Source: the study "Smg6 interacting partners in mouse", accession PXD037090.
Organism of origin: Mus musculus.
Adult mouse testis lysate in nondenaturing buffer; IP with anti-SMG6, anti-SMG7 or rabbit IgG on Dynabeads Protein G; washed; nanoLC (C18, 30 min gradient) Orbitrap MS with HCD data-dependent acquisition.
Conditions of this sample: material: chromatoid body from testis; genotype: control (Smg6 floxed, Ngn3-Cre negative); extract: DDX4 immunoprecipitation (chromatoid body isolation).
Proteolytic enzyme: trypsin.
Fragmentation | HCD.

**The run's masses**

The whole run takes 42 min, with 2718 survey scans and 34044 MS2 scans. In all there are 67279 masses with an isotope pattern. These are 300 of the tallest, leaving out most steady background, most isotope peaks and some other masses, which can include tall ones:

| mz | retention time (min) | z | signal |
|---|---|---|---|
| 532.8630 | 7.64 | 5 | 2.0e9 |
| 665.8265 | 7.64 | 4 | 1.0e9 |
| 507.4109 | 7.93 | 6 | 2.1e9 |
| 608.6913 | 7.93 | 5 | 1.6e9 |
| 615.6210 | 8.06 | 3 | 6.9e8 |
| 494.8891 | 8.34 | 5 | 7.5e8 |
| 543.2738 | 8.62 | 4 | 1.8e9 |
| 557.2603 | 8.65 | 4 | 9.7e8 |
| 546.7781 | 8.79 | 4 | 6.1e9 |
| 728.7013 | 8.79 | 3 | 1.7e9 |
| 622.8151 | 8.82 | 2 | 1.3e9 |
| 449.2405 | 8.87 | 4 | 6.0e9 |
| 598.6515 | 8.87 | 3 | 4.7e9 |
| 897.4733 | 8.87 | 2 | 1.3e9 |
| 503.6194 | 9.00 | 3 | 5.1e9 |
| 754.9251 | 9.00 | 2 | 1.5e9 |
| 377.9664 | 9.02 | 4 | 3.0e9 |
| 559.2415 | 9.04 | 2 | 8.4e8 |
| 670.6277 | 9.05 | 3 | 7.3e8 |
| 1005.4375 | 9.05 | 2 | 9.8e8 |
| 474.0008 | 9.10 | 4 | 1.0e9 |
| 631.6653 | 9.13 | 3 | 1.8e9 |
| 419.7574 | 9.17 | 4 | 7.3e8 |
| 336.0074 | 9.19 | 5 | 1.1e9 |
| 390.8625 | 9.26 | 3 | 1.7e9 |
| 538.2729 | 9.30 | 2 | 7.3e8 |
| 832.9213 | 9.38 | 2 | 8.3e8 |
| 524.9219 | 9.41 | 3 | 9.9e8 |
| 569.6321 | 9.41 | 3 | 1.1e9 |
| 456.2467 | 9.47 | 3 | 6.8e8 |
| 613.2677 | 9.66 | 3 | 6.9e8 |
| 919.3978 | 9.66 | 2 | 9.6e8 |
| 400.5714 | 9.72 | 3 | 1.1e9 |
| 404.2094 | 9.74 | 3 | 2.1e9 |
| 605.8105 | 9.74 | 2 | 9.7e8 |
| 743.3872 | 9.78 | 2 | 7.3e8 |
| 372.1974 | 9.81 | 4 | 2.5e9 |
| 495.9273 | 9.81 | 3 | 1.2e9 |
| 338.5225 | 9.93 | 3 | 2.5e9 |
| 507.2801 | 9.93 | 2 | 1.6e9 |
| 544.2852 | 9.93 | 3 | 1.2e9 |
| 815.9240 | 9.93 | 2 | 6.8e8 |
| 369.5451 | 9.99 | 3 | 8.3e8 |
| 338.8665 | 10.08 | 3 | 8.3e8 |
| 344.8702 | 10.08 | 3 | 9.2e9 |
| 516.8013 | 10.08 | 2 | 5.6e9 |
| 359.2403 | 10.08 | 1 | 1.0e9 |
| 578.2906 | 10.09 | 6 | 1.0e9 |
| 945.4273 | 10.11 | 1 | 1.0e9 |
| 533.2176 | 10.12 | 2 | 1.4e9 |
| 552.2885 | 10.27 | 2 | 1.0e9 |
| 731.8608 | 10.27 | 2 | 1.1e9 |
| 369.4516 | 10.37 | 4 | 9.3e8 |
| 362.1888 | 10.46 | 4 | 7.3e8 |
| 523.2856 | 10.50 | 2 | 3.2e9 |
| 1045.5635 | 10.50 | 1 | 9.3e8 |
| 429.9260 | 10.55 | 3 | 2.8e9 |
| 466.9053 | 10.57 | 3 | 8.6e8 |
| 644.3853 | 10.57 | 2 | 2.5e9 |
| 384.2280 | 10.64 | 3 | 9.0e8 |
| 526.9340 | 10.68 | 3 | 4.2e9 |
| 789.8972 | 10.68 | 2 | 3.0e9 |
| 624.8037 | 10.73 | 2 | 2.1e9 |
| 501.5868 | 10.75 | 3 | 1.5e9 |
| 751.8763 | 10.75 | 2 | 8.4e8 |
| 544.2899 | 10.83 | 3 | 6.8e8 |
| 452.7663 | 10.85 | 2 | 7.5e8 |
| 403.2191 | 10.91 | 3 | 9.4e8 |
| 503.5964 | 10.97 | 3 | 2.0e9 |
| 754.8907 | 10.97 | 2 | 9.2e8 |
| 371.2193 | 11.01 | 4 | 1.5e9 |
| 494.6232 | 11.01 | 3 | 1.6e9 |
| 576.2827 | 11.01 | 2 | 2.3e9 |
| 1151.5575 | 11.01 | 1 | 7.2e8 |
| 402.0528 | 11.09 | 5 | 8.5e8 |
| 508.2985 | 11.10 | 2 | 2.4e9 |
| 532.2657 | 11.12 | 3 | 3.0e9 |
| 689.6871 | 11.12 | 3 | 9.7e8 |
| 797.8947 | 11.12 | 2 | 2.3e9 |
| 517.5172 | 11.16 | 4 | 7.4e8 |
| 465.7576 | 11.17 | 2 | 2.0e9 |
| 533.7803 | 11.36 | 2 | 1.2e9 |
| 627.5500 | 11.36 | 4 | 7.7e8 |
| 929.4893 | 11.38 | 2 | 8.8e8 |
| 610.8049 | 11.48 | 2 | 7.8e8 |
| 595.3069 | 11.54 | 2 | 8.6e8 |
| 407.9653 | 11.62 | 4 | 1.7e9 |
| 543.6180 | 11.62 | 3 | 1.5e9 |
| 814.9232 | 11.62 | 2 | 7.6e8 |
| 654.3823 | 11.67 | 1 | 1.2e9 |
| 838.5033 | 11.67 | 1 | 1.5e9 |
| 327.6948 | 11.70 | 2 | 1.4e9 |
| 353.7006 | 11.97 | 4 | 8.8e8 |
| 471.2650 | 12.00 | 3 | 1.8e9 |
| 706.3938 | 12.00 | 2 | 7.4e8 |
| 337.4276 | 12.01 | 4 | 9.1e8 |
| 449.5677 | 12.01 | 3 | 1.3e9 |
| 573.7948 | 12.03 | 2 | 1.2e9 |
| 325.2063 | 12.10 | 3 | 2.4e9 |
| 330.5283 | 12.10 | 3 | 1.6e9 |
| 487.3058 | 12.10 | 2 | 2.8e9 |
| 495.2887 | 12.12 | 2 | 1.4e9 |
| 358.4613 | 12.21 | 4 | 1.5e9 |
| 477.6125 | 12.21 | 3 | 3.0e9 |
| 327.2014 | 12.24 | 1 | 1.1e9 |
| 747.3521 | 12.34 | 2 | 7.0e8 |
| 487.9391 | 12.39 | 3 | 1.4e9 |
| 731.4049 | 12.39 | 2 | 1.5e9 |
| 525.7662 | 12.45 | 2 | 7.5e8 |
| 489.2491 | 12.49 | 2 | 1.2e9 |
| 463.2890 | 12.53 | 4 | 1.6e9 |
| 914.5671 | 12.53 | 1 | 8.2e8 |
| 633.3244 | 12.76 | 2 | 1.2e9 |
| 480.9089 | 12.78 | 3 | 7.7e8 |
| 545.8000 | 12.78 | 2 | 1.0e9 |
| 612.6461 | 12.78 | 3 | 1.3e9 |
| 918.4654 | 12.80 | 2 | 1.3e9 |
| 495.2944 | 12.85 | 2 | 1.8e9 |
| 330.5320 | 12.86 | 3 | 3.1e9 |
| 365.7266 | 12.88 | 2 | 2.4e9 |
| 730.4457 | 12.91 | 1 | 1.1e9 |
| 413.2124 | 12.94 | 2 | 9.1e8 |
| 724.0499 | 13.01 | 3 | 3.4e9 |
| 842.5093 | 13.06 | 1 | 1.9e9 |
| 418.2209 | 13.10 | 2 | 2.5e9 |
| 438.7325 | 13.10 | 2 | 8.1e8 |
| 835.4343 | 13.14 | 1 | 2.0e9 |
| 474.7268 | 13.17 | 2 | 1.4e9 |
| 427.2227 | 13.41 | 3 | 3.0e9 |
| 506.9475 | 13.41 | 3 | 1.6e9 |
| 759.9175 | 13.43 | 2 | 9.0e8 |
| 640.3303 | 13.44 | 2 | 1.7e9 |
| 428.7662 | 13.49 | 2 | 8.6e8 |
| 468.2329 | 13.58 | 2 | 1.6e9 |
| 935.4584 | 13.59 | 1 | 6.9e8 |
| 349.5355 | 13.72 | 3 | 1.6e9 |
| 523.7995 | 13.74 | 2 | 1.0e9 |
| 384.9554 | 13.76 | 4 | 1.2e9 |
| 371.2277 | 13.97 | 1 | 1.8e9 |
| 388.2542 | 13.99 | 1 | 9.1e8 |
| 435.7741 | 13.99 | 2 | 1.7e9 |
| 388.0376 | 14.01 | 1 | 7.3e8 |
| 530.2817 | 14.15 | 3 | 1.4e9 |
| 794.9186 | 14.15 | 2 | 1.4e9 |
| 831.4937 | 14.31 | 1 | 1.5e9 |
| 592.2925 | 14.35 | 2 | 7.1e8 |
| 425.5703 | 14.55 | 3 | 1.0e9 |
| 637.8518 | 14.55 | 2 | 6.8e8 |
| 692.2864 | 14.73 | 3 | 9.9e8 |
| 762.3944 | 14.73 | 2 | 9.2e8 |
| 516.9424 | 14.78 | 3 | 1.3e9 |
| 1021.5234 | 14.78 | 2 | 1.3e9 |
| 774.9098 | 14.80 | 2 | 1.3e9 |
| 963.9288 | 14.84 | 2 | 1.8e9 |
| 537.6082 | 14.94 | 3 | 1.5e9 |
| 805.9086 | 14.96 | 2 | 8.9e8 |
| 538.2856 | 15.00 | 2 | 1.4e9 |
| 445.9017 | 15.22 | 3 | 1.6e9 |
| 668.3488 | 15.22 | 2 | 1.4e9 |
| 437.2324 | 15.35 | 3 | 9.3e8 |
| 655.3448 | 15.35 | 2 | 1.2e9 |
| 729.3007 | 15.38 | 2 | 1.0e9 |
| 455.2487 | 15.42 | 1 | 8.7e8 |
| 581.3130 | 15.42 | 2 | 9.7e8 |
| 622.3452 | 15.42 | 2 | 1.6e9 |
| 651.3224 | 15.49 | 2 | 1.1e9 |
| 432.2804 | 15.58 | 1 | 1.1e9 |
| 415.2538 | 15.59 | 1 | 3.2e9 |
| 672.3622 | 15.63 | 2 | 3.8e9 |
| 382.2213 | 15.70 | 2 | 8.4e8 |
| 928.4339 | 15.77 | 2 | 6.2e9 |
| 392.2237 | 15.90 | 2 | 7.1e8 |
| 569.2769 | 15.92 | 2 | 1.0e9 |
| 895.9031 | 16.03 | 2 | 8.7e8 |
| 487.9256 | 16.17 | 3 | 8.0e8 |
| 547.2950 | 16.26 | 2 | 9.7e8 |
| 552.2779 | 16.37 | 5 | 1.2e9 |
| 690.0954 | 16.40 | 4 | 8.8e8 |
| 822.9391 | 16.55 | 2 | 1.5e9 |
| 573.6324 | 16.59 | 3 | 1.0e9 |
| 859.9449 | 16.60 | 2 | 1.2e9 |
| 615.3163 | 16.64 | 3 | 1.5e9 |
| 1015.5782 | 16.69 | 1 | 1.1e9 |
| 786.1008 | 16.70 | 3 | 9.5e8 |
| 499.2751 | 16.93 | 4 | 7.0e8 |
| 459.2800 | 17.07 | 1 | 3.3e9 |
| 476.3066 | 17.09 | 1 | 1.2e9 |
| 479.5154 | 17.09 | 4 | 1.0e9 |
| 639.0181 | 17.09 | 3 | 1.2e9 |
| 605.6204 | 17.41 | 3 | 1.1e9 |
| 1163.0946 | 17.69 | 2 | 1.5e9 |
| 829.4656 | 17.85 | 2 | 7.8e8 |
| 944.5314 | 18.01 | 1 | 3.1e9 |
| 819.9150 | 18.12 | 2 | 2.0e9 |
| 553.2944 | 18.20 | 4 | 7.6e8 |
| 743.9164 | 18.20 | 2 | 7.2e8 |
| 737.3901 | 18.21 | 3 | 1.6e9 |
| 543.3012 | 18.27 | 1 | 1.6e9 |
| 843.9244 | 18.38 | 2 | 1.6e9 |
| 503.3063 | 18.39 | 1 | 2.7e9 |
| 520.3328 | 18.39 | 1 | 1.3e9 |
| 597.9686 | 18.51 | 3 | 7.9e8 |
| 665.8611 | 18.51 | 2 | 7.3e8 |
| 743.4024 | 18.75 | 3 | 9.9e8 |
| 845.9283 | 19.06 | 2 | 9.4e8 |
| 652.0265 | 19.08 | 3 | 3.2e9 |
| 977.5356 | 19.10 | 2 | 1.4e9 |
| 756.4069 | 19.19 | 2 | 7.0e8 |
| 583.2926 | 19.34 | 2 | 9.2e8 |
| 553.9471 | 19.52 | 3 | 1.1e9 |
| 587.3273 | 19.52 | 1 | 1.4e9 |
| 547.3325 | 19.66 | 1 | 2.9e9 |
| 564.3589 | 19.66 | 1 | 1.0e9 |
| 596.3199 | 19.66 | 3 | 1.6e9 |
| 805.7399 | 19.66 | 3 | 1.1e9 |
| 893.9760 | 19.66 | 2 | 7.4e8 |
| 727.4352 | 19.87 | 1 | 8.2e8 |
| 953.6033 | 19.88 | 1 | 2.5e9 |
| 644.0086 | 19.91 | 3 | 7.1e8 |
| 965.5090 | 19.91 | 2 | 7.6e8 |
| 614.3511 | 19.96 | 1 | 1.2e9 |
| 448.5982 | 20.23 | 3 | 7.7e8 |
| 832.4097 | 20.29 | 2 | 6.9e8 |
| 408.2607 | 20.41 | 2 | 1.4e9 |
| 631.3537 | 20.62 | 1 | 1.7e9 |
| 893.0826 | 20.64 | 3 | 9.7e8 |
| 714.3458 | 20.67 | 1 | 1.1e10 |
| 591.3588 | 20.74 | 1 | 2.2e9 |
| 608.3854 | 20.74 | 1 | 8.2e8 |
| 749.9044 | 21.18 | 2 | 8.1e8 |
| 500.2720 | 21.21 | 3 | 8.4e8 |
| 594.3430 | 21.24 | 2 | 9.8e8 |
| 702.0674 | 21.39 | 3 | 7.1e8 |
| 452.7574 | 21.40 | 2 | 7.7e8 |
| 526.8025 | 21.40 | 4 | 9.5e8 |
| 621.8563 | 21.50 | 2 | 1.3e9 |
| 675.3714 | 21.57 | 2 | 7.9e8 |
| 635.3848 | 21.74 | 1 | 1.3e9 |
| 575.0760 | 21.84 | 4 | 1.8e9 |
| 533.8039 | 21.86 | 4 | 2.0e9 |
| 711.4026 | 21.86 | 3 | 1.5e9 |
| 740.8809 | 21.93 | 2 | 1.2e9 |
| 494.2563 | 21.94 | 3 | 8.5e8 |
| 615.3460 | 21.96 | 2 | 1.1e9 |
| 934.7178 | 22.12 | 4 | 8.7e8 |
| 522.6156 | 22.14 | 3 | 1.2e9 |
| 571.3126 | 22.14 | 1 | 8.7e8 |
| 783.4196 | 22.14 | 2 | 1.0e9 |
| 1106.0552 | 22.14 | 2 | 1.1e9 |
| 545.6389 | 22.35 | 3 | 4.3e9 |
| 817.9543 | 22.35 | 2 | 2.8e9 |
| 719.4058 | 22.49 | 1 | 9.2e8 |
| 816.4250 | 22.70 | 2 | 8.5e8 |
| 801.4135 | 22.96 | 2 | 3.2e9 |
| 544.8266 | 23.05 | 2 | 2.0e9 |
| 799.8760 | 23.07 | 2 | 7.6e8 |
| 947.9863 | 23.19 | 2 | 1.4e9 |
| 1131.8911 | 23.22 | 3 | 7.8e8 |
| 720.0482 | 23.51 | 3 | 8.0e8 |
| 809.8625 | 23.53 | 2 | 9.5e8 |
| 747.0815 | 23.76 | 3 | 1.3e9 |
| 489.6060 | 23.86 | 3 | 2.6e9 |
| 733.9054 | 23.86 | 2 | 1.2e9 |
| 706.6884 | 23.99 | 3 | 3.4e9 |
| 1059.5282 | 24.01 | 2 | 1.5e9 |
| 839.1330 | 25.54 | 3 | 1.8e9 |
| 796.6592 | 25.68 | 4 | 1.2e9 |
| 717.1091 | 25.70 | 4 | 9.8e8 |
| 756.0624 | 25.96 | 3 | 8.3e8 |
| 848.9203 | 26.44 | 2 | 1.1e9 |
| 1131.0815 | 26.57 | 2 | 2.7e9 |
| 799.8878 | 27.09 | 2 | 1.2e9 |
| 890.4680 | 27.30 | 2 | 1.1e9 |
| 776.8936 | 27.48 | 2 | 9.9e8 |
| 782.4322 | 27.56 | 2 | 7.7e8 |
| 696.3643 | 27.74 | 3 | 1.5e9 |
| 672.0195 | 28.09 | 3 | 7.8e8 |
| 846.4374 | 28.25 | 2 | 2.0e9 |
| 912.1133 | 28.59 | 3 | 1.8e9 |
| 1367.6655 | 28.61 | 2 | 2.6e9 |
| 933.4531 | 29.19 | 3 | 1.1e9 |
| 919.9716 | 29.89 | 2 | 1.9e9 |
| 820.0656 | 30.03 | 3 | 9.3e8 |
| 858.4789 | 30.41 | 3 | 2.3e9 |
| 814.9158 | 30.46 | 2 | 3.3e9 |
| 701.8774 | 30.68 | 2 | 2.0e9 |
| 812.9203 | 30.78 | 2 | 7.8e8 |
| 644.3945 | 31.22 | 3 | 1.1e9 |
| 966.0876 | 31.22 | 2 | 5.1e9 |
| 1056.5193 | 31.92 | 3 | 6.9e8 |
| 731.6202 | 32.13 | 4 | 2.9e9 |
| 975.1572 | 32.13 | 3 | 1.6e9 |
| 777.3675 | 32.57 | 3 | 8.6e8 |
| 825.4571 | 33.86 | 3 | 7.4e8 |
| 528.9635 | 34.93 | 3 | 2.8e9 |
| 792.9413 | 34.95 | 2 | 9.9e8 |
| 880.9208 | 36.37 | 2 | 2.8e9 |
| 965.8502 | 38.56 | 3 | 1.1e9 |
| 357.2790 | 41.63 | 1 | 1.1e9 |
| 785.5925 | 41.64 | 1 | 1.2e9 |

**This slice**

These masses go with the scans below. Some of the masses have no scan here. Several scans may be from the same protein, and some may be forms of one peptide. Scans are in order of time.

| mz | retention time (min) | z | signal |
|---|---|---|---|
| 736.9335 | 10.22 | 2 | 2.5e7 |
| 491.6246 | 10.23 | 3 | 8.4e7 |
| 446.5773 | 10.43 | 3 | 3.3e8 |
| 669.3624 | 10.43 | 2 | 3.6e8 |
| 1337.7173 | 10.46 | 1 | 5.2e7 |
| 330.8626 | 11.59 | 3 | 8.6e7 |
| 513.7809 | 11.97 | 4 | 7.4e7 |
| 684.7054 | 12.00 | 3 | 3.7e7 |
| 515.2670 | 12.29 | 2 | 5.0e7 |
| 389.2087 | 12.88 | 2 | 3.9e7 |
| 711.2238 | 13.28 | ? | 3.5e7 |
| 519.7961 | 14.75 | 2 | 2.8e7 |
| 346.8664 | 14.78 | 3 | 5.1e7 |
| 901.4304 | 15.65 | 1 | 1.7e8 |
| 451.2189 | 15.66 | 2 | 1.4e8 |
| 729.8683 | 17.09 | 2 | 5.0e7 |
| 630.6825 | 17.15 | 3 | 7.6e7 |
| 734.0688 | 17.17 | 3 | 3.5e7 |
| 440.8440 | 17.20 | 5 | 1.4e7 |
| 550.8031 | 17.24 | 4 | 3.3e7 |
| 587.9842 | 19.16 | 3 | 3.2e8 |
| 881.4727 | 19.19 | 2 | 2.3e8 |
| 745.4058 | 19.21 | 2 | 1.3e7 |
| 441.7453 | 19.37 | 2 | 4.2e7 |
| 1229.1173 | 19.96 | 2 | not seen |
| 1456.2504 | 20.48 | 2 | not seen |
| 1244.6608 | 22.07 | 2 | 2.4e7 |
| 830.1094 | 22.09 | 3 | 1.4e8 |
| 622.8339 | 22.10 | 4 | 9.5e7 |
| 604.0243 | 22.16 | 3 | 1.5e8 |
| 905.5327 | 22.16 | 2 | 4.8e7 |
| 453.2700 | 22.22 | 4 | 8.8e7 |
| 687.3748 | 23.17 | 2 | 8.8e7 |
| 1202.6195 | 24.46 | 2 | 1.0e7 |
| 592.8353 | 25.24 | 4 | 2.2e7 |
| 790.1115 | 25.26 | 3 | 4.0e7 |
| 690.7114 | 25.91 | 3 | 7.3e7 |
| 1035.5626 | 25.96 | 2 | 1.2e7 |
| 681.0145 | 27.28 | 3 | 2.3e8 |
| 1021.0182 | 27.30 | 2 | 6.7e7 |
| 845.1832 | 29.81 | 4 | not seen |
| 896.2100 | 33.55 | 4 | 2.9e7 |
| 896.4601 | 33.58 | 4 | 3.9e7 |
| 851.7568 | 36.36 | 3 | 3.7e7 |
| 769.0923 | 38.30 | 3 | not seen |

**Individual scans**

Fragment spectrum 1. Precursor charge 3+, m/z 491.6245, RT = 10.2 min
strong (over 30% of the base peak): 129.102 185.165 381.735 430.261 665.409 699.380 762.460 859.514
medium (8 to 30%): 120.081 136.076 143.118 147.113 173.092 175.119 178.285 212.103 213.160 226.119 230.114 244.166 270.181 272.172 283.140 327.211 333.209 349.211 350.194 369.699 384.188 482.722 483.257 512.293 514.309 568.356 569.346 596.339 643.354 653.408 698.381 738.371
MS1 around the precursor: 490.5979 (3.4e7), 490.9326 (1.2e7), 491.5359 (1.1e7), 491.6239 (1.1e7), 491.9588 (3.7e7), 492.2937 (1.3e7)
Matches:
1. LVGATATPPPPPKAR [near certain, 99%]
Peak annotations: internal AT = 173.092, y1 = 175.119, a2 = 185.165, internal GAT-H2O = 212.103, b2 = 213.160, internal GAT = 230.114, b3 = 270.181, y6++ = 333.209, y7++ = 381.735, y8++ = 430.261, y5 = 568.356, b7-H2O = 596.339, y6 = 665.409, y7 = 762.460, y8 = 859.514

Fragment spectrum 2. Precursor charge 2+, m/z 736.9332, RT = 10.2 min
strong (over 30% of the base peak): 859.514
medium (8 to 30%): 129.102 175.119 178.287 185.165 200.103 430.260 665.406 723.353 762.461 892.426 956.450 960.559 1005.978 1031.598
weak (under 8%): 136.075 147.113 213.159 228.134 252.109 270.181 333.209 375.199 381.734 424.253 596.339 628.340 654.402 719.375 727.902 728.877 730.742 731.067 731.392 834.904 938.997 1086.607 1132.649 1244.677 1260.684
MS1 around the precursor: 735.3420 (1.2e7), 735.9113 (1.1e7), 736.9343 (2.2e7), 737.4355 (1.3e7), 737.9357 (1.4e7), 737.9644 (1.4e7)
Same neutral mass as scan 1, at another charge and at about the same time. Recurring here: scan 1's b2, b3, y1, y6, y7, y7++, y8 and y8++.
Matches:
1. LVGATATPPPPPKAR [near certain, 99%]
Peak annotations: y1 = 175.119, a2 = 185.165, b2 = 213.159, internal VGA = 228.134, b3 = 270.181, y7++ = 381.734, b5-H2O = 424.253, y8++ = 430.260, b7-H2O = 596.339, y6 = 665.406, y7 = 762.461, y8 = 859.514, y9 = 960.559, y10 = 1031.598, y11 = 1132.649

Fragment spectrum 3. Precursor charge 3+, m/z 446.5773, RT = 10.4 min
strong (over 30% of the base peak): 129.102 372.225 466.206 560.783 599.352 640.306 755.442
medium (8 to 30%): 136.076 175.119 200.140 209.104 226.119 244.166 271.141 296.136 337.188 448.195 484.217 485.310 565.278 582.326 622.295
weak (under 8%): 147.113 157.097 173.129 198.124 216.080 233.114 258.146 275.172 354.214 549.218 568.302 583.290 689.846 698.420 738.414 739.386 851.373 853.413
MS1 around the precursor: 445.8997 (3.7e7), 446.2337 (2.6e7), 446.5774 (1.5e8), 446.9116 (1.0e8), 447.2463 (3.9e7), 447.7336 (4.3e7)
Matches:
1. AHSSTVGVNLPQK [near certain, 99%]
Peak annotations: y1-H2O = 129.102, y1 = 147.113, internal VG = 157.097, internal PQ-CO = 198.124, b2 = 209.104, internal PQ = 226.119, y2-NH3 = 258.146, internal GVN = 271.141, y2 = 275.172, b3 = 296.136, y3-H2O = 354.214, y3 = 372.225, b5-H2O = 466.206, b5 = 484.217, y4 = 485.310, b6-H2O = 565.278, y5-NH3 = 582.326, b6 = 583.290, y5 = 599.352, b7-H2O = 622.295, b7 = 640.306, y6 = 698.420, y7-NH3 = 738.414, y7 = 755.442, b9 = 853.413

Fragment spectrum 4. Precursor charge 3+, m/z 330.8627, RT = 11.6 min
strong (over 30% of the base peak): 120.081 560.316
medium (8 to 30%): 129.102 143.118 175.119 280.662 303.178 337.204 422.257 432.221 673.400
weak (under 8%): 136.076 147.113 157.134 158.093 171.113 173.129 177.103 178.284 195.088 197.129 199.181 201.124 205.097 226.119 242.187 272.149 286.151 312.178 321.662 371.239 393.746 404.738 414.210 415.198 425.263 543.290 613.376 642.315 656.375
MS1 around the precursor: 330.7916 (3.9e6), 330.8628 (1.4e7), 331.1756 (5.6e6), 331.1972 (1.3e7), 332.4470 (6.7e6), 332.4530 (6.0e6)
Matches:
1. FGILKEQR [near certain, 99%]
Peak annotations: Imm-F = 120.081, internal GI-CO = 143.118, y1-NH3 = 158.093, internal GI = 171.113, y1 = 175.119, a2 = 177.103, b2 = 205.097, internal LK = 242.187, y4-NH3++ = 272.149, y4++ = 280.662, y2-NH3 = 286.151, y2 = 303.178, y5++ = 337.204, y6++ = 393.746, y3-H2O = 414.210, y3-NH3 = 415.198, y7++ = 422.257, y3 = 432.221, y4-NH3 = 543.290, y4 = 560.316, y5-NH3 = 656.375, y5 = 673.400

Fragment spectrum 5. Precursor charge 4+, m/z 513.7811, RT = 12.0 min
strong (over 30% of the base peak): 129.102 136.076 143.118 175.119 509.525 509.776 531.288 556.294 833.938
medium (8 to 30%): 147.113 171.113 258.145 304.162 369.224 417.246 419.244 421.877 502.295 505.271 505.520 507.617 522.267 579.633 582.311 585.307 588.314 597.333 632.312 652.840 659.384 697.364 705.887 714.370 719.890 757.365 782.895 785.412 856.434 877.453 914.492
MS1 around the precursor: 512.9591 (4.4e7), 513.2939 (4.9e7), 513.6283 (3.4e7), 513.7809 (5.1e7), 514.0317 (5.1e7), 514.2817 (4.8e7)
Matches:
1. KGISPMNRPPLSDKNIER [near certain, 99%]
Peak annotations: y1 = 175.119, internal GIS = 258.145, y2 = 304.162, y3 = 417.246, parent-NH3++++ = 509.525, parent-NH3++++ 13C = 509.776, y4 = 531.288, y14+++ = 556.294, y15+++ = 585.307, y5 = 659.384, b13++ = 697.364, y12++ = 719.890, y13++ = 785.412, y14++ = 833.938, y15++ = 877.453

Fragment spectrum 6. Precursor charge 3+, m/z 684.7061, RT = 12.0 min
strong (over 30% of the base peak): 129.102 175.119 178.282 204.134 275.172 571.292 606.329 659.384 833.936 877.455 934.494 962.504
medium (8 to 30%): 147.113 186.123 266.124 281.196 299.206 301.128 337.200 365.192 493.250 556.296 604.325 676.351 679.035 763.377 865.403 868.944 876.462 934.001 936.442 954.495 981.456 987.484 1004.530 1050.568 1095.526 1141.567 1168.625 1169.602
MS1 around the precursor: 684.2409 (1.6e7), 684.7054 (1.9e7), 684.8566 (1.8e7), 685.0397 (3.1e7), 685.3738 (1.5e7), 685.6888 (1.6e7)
The same neutral mass as scan 5, at another charge and at about the same time. Recurring here: that scan's y1, y5, y14++ and y15++.
Matches:
1. KGISPMNRPPLSDKNIER [very likely, 90%]
Peak annotations: y1 = 175.119, b2 = 186.123, b3-H2O = 281.196, b3 = 299.206, y5 = 659.384, parent-NH3+++ = 679.035, y14++ = 833.936, y15-NH3++ = 868.944, y15++ = 877.455, y16++ = 934.001, y16++ 13C = 934.494, y17++ = 962.504, y10 = 1168.625

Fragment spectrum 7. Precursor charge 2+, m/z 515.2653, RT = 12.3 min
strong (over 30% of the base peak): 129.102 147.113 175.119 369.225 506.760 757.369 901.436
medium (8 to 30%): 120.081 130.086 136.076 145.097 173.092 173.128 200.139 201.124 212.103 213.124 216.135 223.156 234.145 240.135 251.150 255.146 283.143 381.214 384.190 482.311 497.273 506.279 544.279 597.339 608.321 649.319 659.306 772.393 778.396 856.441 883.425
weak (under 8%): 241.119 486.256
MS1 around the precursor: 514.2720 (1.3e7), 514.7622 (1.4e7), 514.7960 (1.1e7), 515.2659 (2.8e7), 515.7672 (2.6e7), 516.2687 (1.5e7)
Matches:
1. KELDYFSK [near certain, 99%]
Peak annotations: Imm-F = 120.081, y1-H2O = 129.102, y1-NH3 = 130.086, Imm-Y = 136.076, y1 = 147.113, y2-H2O = 216.135, y2 = 234.145, b2-H2O = 240.135, b2-NH3 = 241.119, y3 = 381.214, b4 = 486.256, parent-NH3++ = 506.760, y4 = 544.279, b5 = 649.319, y5 = 659.306, y6 = 772.393, b7 = 883.425, y7 = 901.436

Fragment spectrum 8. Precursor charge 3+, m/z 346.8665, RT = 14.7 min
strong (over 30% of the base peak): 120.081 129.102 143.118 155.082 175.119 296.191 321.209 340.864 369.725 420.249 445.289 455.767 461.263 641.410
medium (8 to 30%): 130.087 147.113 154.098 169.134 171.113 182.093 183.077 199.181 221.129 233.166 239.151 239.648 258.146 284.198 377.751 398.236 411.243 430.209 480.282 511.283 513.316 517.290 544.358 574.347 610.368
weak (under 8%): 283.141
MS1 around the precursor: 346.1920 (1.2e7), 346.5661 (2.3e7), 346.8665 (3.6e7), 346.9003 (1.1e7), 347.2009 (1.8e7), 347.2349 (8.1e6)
Matches:
1. QATFLFRR [near certain, 99%]
Peak annotations: Imm-F = 120.081, y1 = 175.119, b2-H2O = 182.093, b2-NH3 = 183.077, y3++ = 239.648, b3-H2O = 283.141, y4++ = 296.191, parent-H2O+++ = 340.864, y5++ = 369.725, y6-H2O++ = 411.243, y6++ = 420.249, b4-H2O = 430.209, y7++ = 455.767, y3-NH3 = 461.263, y4-NH3 = 574.347

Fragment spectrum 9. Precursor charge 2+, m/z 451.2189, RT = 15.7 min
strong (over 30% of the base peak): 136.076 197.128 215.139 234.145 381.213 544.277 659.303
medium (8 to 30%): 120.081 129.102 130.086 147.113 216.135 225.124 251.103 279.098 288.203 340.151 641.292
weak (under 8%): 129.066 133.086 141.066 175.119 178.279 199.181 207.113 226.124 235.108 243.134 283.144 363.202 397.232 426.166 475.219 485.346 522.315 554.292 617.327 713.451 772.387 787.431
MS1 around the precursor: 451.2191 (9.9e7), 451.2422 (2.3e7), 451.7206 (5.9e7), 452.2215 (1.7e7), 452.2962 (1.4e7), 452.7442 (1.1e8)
Compared with scan 7, this peptide measures about 128.09 Da lighter. The peaks in common include scan 7's y1, y2, y3, y4, y5 and y6.
Matches:
1. ELDYFSK [near certain, 99%]
Peak annotations: Imm-F = 120.081, y1-H2O = 129.102, y1-NH3 = 130.086, Imm-Y = 136.076, y1 = 147.113, internal FS-CO = 207.113, a2 = 215.139, y2-H2O = 216.135, b2-H2O = 225.124, y2 = 234.145, internal FS = 235.108, b2 = 243.134, internal DY-CO = 251.103, internal DY = 279.098, b3-H2O = 340.151, y3-H2O = 363.202, y3 = 381.213, internal DYF = 426.166, y4 = 544.277, y5-H2O = 641.292, y5 = 659.303, y6 = 772.387

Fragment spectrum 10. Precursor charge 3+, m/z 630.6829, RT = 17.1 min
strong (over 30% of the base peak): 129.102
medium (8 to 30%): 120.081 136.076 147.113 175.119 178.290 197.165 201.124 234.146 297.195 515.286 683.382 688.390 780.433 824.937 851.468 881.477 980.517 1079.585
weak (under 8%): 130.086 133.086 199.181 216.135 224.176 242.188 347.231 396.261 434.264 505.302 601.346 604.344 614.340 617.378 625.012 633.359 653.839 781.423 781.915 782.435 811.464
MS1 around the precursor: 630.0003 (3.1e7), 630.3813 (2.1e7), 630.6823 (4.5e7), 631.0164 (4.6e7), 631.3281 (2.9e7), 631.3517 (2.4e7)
Matches:
1. KISADPAKVEAFQASLSK [near certain, 99%]
Peak annotations: Imm-F = 120.081, y1-H2O = 129.102, y1-NH3 = 130.086, y1 = 147.113, internal IS = 201.124, y2-H2O = 216.135, b2-H2O = 224.176, y2 = 234.146, b2 = 242.188, internal PAK = 297.195, y3 = 347.231, internal PAKV = 396.261, y4 = 434.264, y5 = 505.302, b5 = 515.286, y11++ = 604.344, parent-NH3+++ = 625.012, y6 = 633.359, b7 = 683.382, y13++ = 688.390, y7 = 780.433, y15++ = 781.423, b8 = 811.464, y16++ = 824.937, y8 = 851.468, y17++ = 881.477, y9 = 980.517, y10 = 1079.585

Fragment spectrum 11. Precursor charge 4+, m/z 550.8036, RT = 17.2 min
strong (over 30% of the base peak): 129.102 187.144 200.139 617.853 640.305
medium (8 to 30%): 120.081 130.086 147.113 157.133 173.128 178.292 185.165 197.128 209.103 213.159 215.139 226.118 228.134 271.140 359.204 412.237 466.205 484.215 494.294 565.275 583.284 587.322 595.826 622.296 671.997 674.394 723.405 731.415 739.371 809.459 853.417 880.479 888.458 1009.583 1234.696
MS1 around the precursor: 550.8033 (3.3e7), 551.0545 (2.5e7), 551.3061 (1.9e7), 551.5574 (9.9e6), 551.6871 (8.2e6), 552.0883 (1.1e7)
Against scan 3, this peptide measures about 862.48 Da heavier. Shared peaks include that scan's b2, b5, b6, b7, b9 and y1. Shifted by that mass: scan 3's y3 to 1234.696 (y11 here).
Matches:
1. AHSSTVGVNLPQKASGFLMKK [very likely, 90%]
Peak annotations: Imm-F = 120.081, y1-H2O = 129.102, y1-NH3 = 130.086, y1 = 147.113, internal KA = 200.139, b2 = 209.103, internal PQ = 226.118, internal NL = 228.134, internal GVN = 271.140, y11+++ = 412.237, b5-H2O = 466.205, b5 = 484.215, b6-H2O = 565.275, b6 = 583.284, y11++ = 617.853, b7-H2O = 622.296, b7 = 640.305, y12++ = 674.394, y13++ = 731.415, b8 = 739.371, y15++ = 809.459, b9 = 853.417, y9 = 1009.583, y11 = 1234.696

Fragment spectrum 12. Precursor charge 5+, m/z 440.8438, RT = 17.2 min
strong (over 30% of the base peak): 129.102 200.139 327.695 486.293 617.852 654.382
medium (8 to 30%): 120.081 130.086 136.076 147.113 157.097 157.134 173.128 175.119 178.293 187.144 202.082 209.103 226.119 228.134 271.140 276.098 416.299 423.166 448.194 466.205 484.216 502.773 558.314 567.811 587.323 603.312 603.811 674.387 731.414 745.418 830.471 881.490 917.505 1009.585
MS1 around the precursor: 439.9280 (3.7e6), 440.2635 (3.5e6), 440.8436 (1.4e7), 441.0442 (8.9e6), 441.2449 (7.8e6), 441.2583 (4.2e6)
Same neutral mass as scan 11, in a different charge state and at about the same time. Shared peaks include that scan's b2, b5, y1, y9, y11++, y12++ and y13++.
Matches:
1. AHSSTVGVNLPQKASGFLMKK [very likely, 90%]
Peak annotations: Imm-F = 120.081, y1-H2O = 129.102, y1-NH3 = 130.086, y1 = 147.113, b2 = 209.103, internal GVN = 271.140, b5-H2O = 466.205, b5 = 484.216, y11++ = 617.852, y12++ = 674.387, y13++ = 731.414, y8 = 881.490, y9 = 1009.585

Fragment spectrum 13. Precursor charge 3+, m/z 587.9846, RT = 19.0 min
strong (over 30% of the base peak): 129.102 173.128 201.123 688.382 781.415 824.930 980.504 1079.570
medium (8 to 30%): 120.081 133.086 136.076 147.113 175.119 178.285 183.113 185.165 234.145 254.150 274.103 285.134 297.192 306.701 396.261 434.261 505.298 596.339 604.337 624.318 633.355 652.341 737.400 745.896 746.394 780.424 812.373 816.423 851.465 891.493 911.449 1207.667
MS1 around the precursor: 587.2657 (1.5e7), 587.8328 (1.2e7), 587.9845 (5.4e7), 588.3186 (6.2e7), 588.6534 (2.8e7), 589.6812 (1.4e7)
Compared with scan 10, this peptide measures about 128.09 Da lighter. Shared peaks include scan 10's y7, y8, y9, y10, y11++, y13++, y15++ and y16++.
Matches:
1. ISADPAKVEAFQASLSK [near certain, 99%]
Peak annotations: Imm-F = 120.081, y1-H2O = 129.102, y1 = 147.113, a2 = 173.128, b2-H2O = 183.113, b2 = 201.123, y2 = 234.145, b3-H2O = 254.150, internal SAD = 274.103, internal PAK = 297.192, internal PAKV = 396.261, y4 = 434.261, y5 = 505.298, internal PAKVEA = 596.339, y11++ = 604.337, y6 = 633.355, y13++ = 688.382, y14++ = 745.896, y14++ 13C = 746.394, y7 = 780.424, y15++ = 781.415, y16-NH3++ = 816.423, y16++ = 824.930, y8 = 851.465, y9 = 980.504, y10 = 1079.570, y11 = 1207.667

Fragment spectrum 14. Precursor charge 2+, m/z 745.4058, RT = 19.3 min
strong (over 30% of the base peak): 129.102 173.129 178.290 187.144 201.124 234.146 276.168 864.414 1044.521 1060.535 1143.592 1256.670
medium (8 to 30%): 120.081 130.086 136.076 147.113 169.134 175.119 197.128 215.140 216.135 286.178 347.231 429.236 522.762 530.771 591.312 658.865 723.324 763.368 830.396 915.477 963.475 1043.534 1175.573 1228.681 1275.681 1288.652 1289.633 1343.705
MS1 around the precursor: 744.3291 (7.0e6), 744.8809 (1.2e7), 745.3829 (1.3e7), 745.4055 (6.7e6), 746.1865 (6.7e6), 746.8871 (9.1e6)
Matches:
1. TLAMNRLDEVISK [near certain, 99%]
Peak annotations: y1-H2O = 129.102, y1-NH3 = 130.086, y1 = 147.113, a2 = 187.144, b2-H2O = 197.128, b2 = 215.140, y2-H2O = 216.135, y2 = 234.146, b3 = 286.178, y3 = 347.231, b9++ = 522.762, b8 = 915.477, b9 = 1044.521, b10 = 1143.592, a11 = 1228.681, b11 = 1256.670, y11 = 1275.681, b12 = 1343.705
Another precursor seems to contribute: TVLDPVTGDLSDTR/2 at m/z 744.88, with y1 = 175.119, b2 = 201.124, y2 = 276.168, b4 = 429.236, y5 = 591.312, y8 = 864.414, y9 = 963.475, y10 = 1060.535, y12 = 1288.652

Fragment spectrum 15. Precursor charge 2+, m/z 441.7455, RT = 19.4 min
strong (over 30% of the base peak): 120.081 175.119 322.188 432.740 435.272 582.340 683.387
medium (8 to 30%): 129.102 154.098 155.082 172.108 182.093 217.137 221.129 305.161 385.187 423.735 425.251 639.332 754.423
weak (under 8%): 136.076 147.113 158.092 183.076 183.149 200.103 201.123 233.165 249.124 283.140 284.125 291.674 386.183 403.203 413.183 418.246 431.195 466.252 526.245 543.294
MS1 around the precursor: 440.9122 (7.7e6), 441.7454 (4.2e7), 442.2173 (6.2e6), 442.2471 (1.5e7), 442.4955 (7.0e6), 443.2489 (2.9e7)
Matches:
1. QATFLFR [near certain, 99%]
Peak annotations: Imm-F = 120.081, y1-NH3 = 158.092, a2 = 172.108, y1 = 175.119, b2-H2O = 182.093, b2-NH3 = 183.076, b2 = 200.103, internal TF-CO = 221.129, internal TF = 249.124, b3-H2O = 283.140, b3-NH3 = 284.125, y4++ = 291.674, y2-NH3 = 305.161, y2 = 322.188, y3-NH3 = 418.246, b4-NH3 = 431.195, parent-H2O++ = 432.740, y3 = 435.272, b5-H2O = 543.294, y4 = 582.340, y5 = 683.387, y6 = 754.423

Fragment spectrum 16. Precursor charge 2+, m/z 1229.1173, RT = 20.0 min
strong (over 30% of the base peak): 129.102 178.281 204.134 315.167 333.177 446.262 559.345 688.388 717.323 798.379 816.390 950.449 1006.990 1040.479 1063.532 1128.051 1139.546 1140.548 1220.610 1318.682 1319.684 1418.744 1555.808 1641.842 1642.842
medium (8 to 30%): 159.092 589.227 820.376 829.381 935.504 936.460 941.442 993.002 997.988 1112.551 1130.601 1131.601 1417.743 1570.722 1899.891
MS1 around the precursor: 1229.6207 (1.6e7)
Matches:
1. WGTEDKVSHVSTGGGASLELLEGK [very likely, 90%]
Peak annotations: y1-H2O = 129.102, Imm-W = 159.092, y2 = 204.134, y3-H2O = 315.167, y3 = 333.177, y4 = 446.262, y5 = 559.345, b5 = 589.227, y6 = 688.388, b6 = 717.323, b7-H2O = 798.379, b7 = 816.390, b17-NH3++ = 820.376, b19-NH3++ = 941.442, b9 = 1040.479, y12 = 1130.601, y12 13C = 1131.601, b10 = 1139.546, b10 13C = 1140.548, parent-NH3++ = 1220.610, y14 = 1318.682, y14 13C = 1319.684, y15 = 1417.743, y17 = 1641.842, y17 13C = 1642.842

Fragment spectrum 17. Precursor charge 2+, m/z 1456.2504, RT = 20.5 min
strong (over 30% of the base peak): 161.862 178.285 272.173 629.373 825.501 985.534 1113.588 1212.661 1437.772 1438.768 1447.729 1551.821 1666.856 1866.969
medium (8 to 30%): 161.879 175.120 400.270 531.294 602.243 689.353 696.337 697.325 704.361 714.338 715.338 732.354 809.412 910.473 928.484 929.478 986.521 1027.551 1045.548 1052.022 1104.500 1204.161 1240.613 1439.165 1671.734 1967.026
Matches:
1. TSTTNGGILTVSIDNPGAVQC[Carbamidomethyl]PVTQKPR [near certain, 99%]
Peak annotations: y1 = 175.120, y2 = 272.173, y3 = 400.270, b7-NH3 = 602.243, y5 = 629.373, a8 = 704.361, b8-H2O = 714.338, b8-NH3 = 715.338, b8 = 732.354, y7 = 825.501, b10-H2O = 928.484, b10-NH3 = 929.478, y8 = 985.534, b11-H2O = 1027.551, b11 = 1045.548, y9 = 1113.588, y23++ = 1204.161, y10 = 1212.661, y13 = 1437.772, y13 13C = 1438.768, parent-NH3++ = 1447.729, y14 = 1551.821, y15 = 1666.856, y17 = 1866.969

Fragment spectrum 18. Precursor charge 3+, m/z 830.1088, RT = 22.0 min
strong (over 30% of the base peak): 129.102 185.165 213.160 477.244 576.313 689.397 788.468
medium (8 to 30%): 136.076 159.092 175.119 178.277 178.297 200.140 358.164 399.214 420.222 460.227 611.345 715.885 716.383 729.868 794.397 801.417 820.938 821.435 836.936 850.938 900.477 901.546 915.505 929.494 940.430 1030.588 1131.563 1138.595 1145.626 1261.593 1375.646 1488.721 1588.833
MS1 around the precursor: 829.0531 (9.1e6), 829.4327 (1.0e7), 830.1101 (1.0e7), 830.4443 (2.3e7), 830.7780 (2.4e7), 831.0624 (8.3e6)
Matches:
1. VLEDSDLKKSDIDEIVLVGGSTR [near certain, 99%]
Peak annotations: y1 = 175.119, a2 = 185.165, b2 = 213.160, internal LED = 358.164, y4 = 420.222, y5 = 477.244, y6 = 576.313, y7 = 689.397, y20+++ = 716.383, b13++ = 729.868, y8 = 788.468, b14++ = 794.397, b15++ = 850.938, b8 = 900.477, y9 = 901.546, y17++ = 915.505, y10 = 1030.588, y21++ = 1138.595, y11 = 1145.626, y15 = 1588.833

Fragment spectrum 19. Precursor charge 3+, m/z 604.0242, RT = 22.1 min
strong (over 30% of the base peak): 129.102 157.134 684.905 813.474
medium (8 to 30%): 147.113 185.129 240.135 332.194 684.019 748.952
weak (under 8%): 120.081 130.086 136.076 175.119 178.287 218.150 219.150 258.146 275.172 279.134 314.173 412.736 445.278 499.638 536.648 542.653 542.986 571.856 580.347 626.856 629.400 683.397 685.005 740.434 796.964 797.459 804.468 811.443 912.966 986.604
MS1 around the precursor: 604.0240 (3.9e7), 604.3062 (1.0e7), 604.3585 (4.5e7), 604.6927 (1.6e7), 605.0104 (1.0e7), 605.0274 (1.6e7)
Matches:
1. ALEKPERPFLAILGGAK [near certain, 99%]
Peak annotations: Imm-F = 120.081, y1-H2O = 129.102, y1-NH3 = 130.086, y1 = 147.113, a2 = 157.134, b2 = 185.129, y2 = 218.150, y3-NH3 = 258.146, y3 = 275.172, b3 = 314.173, y4 = 332.194, b7++ = 412.736, y5 = 445.278, y14+++ = 499.638, y15+++ = 542.653, y15+++ 13C = 542.986, y11++ = 571.856, y16+++ = 580.347, b11++ = 626.856, y7 = 629.400, b12++ = 683.397, y13++ = 684.905, y14-NH3++ = 740.434, y14++ = 748.952, b15++ = 796.964, b15++ 13C = 797.459, y15-H2O++ = 804.468, y15++ = 813.474, y10 = 986.604

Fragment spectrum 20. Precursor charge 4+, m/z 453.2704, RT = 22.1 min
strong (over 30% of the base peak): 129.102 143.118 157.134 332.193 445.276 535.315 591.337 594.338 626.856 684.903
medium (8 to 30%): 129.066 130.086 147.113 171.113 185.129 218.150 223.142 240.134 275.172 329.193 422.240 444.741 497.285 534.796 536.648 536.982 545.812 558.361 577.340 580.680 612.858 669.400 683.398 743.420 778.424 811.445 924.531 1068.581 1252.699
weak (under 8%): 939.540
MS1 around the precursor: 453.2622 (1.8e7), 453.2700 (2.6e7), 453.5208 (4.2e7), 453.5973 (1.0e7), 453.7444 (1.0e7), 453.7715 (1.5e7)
The same neutral mass as scan 19, at another charge and at about the same time. The peaks in common include scan 19's b11++, b12++, y1, y2, y3, y4, y5 and y13++.
Matches:
1. ALEKPERPFLAILGGAK [near certain, 99%]
Peak annotations: internal GA = 129.066, y1-H2O = 129.102, y1-NH3 = 130.086, internal LG-CO = 143.118, y1 = 147.113, a2 = 157.134, internal LG = 171.113, b2 = 185.129, y2 = 218.150, y5++ = 223.142, y3 = 275.172, y4 = 332.193, y5 = 445.276, b9++ = 534.796, y6 = 558.361, b10++ = 591.337, b11++ = 626.856, b12++ = 683.398, y13++ = 684.903, b9 = 1068.581, b11 = 1252.699

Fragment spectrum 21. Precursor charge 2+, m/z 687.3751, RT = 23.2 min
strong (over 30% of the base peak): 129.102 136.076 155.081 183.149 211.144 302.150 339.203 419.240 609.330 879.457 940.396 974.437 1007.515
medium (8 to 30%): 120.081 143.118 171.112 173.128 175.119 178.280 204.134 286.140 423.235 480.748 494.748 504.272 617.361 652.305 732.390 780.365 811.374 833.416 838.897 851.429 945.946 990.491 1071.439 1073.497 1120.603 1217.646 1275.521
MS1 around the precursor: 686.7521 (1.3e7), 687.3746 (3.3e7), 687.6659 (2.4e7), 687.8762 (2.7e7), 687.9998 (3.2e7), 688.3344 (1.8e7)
Matches:
1. GVPLQFDINSVGK [near certain, 99%]
Peak annotations: Imm-F = 120.081, a2 = 129.102, y2 = 204.134, internal PLQ = 339.203, y5 = 504.272, y11++ = 609.330, y6 = 617.361, y7 = 732.390, y8 = 879.457, y9-NH3 = 990.491, y9 = 1007.515, y10 = 1120.603, y11 = 1217.646

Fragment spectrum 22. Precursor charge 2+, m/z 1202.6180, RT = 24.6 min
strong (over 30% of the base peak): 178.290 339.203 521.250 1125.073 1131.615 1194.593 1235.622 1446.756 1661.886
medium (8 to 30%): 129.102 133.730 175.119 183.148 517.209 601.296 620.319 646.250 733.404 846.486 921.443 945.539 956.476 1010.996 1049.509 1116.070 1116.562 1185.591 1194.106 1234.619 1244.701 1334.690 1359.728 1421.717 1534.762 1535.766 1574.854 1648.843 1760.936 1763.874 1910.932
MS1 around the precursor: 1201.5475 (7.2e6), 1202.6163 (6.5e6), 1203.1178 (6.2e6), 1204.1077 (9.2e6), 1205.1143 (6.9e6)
Matches:
1. GVPLQFDINSVGKQTGMTLNER [toss-up, 60%]
Peak annotations: a2 = 129.102, y1 = 175.119, y8 = 921.443, y18-NH3++ = 1010.996, y9 = 1049.509, parent-NH3++ = 1194.106, y11 = 1234.619, y11 13C = 1235.622, y14 = 1534.762

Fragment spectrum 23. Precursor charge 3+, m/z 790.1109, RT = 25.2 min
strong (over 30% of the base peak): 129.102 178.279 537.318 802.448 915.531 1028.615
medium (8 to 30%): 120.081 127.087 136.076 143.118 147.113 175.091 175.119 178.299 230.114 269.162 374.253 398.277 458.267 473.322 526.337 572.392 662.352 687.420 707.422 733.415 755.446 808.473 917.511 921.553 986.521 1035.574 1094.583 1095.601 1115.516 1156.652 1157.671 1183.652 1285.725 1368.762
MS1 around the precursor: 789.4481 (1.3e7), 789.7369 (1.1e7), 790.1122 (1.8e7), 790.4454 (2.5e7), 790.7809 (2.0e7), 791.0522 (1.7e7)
Matches:
1. GLKVQTQLNTEQLIDDVVAKR [near certain, 99%]
Peak annotations: a2 = 143.118, y1 = 175.119, internal QT = 230.114, y3 = 374.253, b4 = 398.277, y8++ = 458.267, y4 = 473.322, b5 = 526.337, y5 = 572.392, b12-NH3++ = 662.352, y6 = 687.420, y19+++ = 733.415, b7 = 755.446, y7 = 802.448, y8 = 915.531, y9 = 1028.615, y18++ = 1035.574, y11 = 1285.725, y12-H2O = 1368.762
Another precursor seems to contribute: AMTKDNNLLGKFDLTGIPPAPR/3 at m/z 790.43, with y5 = 537.318, y7 = 707.422, y8 = 808.473, y9 = 921.553, y11 = 1183.652

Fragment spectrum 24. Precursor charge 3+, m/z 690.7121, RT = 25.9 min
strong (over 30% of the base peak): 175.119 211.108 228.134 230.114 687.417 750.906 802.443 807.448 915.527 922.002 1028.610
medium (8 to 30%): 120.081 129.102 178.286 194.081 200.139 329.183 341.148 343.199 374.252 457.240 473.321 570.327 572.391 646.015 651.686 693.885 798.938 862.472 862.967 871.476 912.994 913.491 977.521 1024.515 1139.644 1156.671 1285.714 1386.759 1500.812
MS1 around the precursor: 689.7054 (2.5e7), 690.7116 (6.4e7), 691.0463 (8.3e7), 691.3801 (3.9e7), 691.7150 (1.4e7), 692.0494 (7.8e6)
Compared with scan 23, the neutral mass is about 298.20 Da lighter. Recurring here: scan 23's y3, y4, y5, y6, y7, y8, y9 and y11. Moved by the same mass: that scan's b5 to 228.134 (b2 here), b7 to 457.240 (b4 here).
Matches:
1. VQTQLNTEQLIDDVVAKR [near certain, 99%]
Peak annotations: y1 = 175.119, a2 = 200.139, b2-NH3 = 211.108, b2 = 228.134, internal QT = 230.114, b3 = 329.183, internal TQL = 343.199, y3 = 374.252, b4 = 457.240, y4 = 473.321, b5 = 570.327, y5 = 572.391, y6 = 687.417, y12++ = 693.885, y13++ = 750.906, y14-NH3++ = 798.938, y7 = 802.443, y14++ = 807.448, y15-H2O++ = 862.472, y15-NH3++ = 862.967, y15++ = 871.476, y16-H2O++ = 912.994, y16-NH3++ = 913.491, y8 = 915.527, y16++ = 922.002, y17-NH3++ = 977.521, b9-H2O = 1024.515, y9 = 1028.610, y10-NH3 = 1139.644, y10 = 1156.671, y11 = 1285.714, y12 = 1386.759, y13 = 1500.812

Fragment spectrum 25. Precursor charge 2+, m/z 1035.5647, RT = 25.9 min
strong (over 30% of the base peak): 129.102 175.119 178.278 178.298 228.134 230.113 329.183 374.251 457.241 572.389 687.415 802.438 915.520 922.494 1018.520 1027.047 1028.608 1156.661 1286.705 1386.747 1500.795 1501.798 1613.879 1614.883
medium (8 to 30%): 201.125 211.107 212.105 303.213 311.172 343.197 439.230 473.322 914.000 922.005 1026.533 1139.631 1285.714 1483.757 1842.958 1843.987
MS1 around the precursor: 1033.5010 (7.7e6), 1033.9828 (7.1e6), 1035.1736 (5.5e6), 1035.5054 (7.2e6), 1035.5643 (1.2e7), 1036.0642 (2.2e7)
Same neutral mass as scan 24, at another charge and at about the same time. Shared peaks include scan 24's y7, y8, y9, y10, y11, y12, y13 and y16++.
Matches:
1. VQTQLNTEQLIDDVVAKR [near certain, 99%]
Peak annotations: y1 = 175.119, b2-NH3 = 211.107, internal QT-H2O = 212.105, b2 = 228.134, internal QT = 230.113, y2 = 303.213, b3-H2O = 311.172, b3 = 329.183, internal TQL = 343.197, y3 = 374.251, b4-H2O = 439.230, b4 = 457.241, y4 = 473.322, y5 = 572.389, y6 = 687.415, y7 = 802.438, y8 = 915.520, y16++ = 922.005, parent-NH3++ = 1027.047, y9 = 1028.608, y10-NH3 = 1139.631, y10 = 1156.661, y11 = 1285.714, y12 = 1386.747, y13-NH3 = 1483.757, y13 = 1500.795, y13 13C = 1501.798, y14 = 1613.879, y14 13C = 1614.883, y16 = 1842.958

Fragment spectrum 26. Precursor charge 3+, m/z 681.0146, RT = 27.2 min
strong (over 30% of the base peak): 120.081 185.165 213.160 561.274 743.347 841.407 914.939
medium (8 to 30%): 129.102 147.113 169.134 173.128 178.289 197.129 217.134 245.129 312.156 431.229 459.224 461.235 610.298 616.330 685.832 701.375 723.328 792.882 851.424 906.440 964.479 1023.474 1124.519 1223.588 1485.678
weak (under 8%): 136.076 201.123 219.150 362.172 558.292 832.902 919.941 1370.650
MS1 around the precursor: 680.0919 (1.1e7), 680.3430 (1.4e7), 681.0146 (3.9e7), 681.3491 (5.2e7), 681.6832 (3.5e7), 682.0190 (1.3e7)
Matches:
1. IVFPVDFVTGDKFDENAK [near certain, 99%]
Peak annotations: Imm-F = 120.081, y1-H2O = 129.102, y1 = 147.113, internal PV-CO = 169.134, a2 = 185.165, internal PV = 197.129, y2-NH3 = 201.123, b2 = 213.160, internal FP-CO = 217.134, internal FP = 245.129, internal PVD = 312.156, y6++ = 362.172, internal FPVD = 459.224, y4 = 461.235, internal PVDFV = 558.292, y15+++ = 561.274, y16+++ = 610.298, y12++ = 685.832, y6 = 723.328, y13++ = 743.347, y14++ = 792.882, y15++ = 841.407, y7 = 851.424, y16++ = 914.939, y17++ = 964.479, y9 = 1023.474, y10 = 1124.519, y11 = 1223.588, y12 = 1370.650, y13 = 1485.678

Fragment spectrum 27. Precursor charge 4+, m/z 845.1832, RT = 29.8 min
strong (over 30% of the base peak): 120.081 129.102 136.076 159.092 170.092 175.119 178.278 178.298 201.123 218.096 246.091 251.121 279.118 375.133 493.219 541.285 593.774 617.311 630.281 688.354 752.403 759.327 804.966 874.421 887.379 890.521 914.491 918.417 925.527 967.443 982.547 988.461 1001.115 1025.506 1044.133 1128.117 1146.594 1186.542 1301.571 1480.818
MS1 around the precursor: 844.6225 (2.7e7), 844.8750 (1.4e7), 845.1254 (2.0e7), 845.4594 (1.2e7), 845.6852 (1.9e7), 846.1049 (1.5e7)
Matches:
1. ISADPAKVEAFQASLSKLGDVYVNDAFGTAHR [very likely, 90%]
Peak annotations: Imm-F = 120.081, Imm-Y = 136.076, y1 = 175.119, b2 = 201.123, y5 = 541.285, y17+++ = 617.311, y6 = 688.354, y8 = 874.421, y9 = 988.461

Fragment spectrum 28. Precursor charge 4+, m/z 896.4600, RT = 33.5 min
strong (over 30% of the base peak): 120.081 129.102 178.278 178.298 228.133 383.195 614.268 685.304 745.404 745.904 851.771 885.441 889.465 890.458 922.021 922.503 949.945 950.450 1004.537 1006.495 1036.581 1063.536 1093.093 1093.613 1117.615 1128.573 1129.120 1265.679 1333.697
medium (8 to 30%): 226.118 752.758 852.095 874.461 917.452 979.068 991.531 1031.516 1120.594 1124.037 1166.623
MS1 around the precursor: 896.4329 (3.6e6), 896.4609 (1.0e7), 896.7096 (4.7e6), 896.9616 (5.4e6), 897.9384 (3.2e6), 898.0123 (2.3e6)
Matches:
1. WGTEDKVSHVSTGGGASLELLEGKILPGVEALSNM via the M+1 peak [toss-up, 60%]
Peak annotations: b18++ = 885.441, y9 = 917.452, b19++ = 949.945, b19++ 13C = 950.450, b20++ = 1006.495

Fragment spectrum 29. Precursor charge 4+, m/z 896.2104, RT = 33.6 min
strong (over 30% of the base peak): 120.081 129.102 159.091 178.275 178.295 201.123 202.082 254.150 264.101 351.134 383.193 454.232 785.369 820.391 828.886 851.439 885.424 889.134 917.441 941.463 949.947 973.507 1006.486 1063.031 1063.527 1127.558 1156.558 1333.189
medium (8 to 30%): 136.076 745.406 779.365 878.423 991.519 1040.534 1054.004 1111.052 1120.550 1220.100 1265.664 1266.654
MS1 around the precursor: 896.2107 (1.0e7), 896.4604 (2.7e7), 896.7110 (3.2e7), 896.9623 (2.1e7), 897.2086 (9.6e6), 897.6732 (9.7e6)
Matches:
1. WGTEDKVSHVSTGGGASLELLEGKILPGVEALSNM [very likely, 90%]
Peak annotations: Imm-W = 159.091, internal SL = 201.123, internal SN = 202.082, internal PGV = 254.150, y2 = 264.101, y3 = 351.134, internal PGVE = 383.193, internal PGVEA = 454.232, b16++ = 785.369, y8 = 820.391, b17++ = 828.886, b25+++ = 851.439, b18++ = 885.424, b26+++ = 889.134, y9 = 917.441, b19++ = 949.947, b29+++ = 973.507, b20++ = 1006.486, b21++ = 1063.031, b21++ 13C = 1063.527, b22++ = 1127.558, b24++ = 1220.100, b26++ = 1333.189

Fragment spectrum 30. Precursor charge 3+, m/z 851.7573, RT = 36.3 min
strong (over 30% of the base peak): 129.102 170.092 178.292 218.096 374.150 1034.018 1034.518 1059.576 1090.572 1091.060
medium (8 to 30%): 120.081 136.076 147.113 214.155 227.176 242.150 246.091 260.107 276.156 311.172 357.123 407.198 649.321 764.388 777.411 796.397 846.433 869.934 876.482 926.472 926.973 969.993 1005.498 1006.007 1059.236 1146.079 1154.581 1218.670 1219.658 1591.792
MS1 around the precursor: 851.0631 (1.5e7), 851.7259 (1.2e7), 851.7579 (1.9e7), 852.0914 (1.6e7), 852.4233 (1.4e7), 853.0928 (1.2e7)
Matches:
1. NMQIGASLFDEEGATIVKEIMEK [near certain, 99%]
Peak annotations: Imm-F = 120.081, y1-H2O = 129.102, y1 = 147.113, internal QI-CO = 214.155, a2 = 218.096, internal QI = 242.150, b2 = 246.091, internal MQ = 260.107, y2 = 276.156, b3-NH3 = 357.123, b3 = 374.150, y3 = 407.198, y5 = 649.321, y6 = 777.411, y14++ = 796.397, y15++ = 869.934, y7 = 876.482, y16++ = 926.472, y16++ 13C = 926.973, y17++ = 969.993, y18++ = 1005.498, y18++ 13C = 1006.007, y19++ = 1034.018, y19++ 13C = 1034.518, y20++ = 1090.572, y21-NH3++ = 1146.079, y21++ = 1154.581, y11 = 1218.670, y14 = 1591.792

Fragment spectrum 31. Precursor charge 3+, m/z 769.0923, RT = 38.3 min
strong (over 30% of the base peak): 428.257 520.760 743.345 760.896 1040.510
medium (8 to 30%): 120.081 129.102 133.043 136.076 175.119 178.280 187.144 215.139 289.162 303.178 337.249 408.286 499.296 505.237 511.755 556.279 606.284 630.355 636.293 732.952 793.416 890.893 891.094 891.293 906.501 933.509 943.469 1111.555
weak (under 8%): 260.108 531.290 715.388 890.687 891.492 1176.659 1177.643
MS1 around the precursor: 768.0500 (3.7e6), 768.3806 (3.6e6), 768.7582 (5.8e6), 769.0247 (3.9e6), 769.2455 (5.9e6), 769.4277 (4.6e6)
Matches:
1. TLPLLFLNLGGEMLYVLDQR [very likely, 90%]
Peak annotations: Imm-F = 120.081, Imm-Y = 136.076, y1 = 175.119, a2 = 187.144, b2 = 215.139, y2 = 303.178, y4 = 531.290, y5 = 630.355, y6 = 793.416, y7 = 906.501

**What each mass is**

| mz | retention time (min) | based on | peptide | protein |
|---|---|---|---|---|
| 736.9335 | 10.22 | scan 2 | LVGATATPPPPPKAR | Fyttd1 |
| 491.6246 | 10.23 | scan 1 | LVGATATPPPPPKAR | Fyttd1 |
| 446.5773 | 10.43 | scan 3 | AHSSTVGVNLPQK | Pgk2 |
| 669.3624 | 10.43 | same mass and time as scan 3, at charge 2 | AHSSTVGVNLPQK | Pgk2 |
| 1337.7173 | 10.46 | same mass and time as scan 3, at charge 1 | AHSSTVGVNLPQK | Pgk2 |
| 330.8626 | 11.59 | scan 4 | FGILKEQR | Fyttd1 |
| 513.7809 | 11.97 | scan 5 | KGISPMNRPPLSDKNIER | Fyttd1 |
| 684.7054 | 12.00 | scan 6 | KGISPMNRPPLSDKNIER | Fyttd1 |
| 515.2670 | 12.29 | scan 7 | KELDYFSK | Pgk2 |
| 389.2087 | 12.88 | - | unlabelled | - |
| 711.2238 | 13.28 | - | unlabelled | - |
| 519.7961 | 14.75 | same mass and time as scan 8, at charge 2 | QATFLFRR | Fyttd1 |
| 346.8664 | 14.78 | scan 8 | QATFLFRR | Fyttd1 |
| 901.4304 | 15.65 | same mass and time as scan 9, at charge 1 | ELDYFSK | Pgk2 |
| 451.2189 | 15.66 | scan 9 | ELDYFSK | Pgk2 |
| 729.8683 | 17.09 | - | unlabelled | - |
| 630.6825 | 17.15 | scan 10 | KISADPAKVEAFQASLSK | Pgk2 |
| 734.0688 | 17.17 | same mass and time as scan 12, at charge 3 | AHSSTVGVNLPQKASGFLMKK | Pgk2 |
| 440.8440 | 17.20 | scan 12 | AHSSTVGVNLPQKASGFLMKK | Pgk2 |
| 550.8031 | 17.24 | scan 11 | AHSSTVGVNLPQKASGFLMKK | Pgk2 |
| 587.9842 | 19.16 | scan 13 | ISADPAKVEAFQASLSK | Pgk2 |
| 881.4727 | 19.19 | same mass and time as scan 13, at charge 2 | ISADPAKVEAFQASLSK | Pgk2 |
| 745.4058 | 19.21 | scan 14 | TLAMNRLDEVISK | Daxx |
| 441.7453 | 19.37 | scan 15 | QATFLFR | Fyttd1 |
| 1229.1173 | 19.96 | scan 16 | WGTEDKVSHVSTGGGASLELLEGK | Pgk2 |
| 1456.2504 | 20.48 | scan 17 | TSTTNGGILTVSIDNPGAVQC[Carbamidomethyl]PVTQKPR | Fyttd1 |
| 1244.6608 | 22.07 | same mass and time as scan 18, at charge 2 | VLEDSDLKKSDIDEIVLVGGSTR | Hspa5 |
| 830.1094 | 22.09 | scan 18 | VLEDSDLKKSDIDEIVLVGGSTR | Hspa5 |
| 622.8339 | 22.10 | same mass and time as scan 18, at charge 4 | VLEDSDLKKSDIDEIVLVGGSTR | Hspa5 |
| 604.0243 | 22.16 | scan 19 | ALEKPERPFLAILGGAK | Pgk2 |
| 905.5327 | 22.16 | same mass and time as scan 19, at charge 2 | ALEKPERPFLAILGGAK | Pgk2 |
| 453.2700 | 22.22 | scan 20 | ALEKPERPFLAILGGAK | Pgk2 |
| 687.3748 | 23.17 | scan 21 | GVPLQFDINSVGK | Fyttd1 |
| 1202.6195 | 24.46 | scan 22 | GVPLQFDINSVGKQTGMTLNER (uncertain) | Fyttd1, if the peptide is right |
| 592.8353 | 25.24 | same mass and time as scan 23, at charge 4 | GLKVQTQLNTEQLIDDVVAKR | Fyttd1 |
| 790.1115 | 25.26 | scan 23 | GLKVQTQLNTEQLIDDVVAKR | Fyttd1 |
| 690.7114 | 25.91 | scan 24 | VQTQLNTEQLIDDVVAKR | Fyttd1 |
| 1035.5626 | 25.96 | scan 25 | VQTQLNTEQLIDDVVAKR | Fyttd1 |
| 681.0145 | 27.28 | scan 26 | IVFPVDFVTGDKFDENAK | Pgk2 |
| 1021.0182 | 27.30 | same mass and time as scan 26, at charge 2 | IVFPVDFVTGDKFDENAK | Pgk2 |
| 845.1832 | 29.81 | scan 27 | ISADPAKVEAFQASLSKLGDVYVNDAFGTAHR | Pgk2 |
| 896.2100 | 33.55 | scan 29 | WGTEDKVSHVSTGGGASLELLEGKILPGVEALSNM | Pgk2 |
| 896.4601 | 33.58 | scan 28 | WGTEDKVSHVSTGGGASLELLEGKILPGVEALSNM via the M+1 peak (uncertain) | Pgk2, if the peptide is right |
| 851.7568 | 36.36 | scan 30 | NMQIGASLFDEEGATIVKEIMEK | Pgk2 |
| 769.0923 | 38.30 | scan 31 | TLPLLFLNLGGEMLYVLDQR | Oscp1 |

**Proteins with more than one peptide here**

- Scans 1, 2, 4, 5, 6, 8, 15, 17, 21, 23, 24 and 25: 9 peptides of UAP56-interacting factor (Fyttd1, Q91Z49). These scans cover residues 8-22, 114-131, 187-215, 221-248, 272-284 and 294-301 of its 317 residues. Scan 22 may belong here too.
- Scans 3, 7, 9, 10, 11, 12, 13, 16, 19, 20, 26, 27, 29 and 30: 12 peptides of Phosphoglycerate kinase 2 (Pgk2, P09041). These scans cover residues 139-216, 250-272, 280-297 and 383-417 of its 417 residues. Scan 28 may belong here too.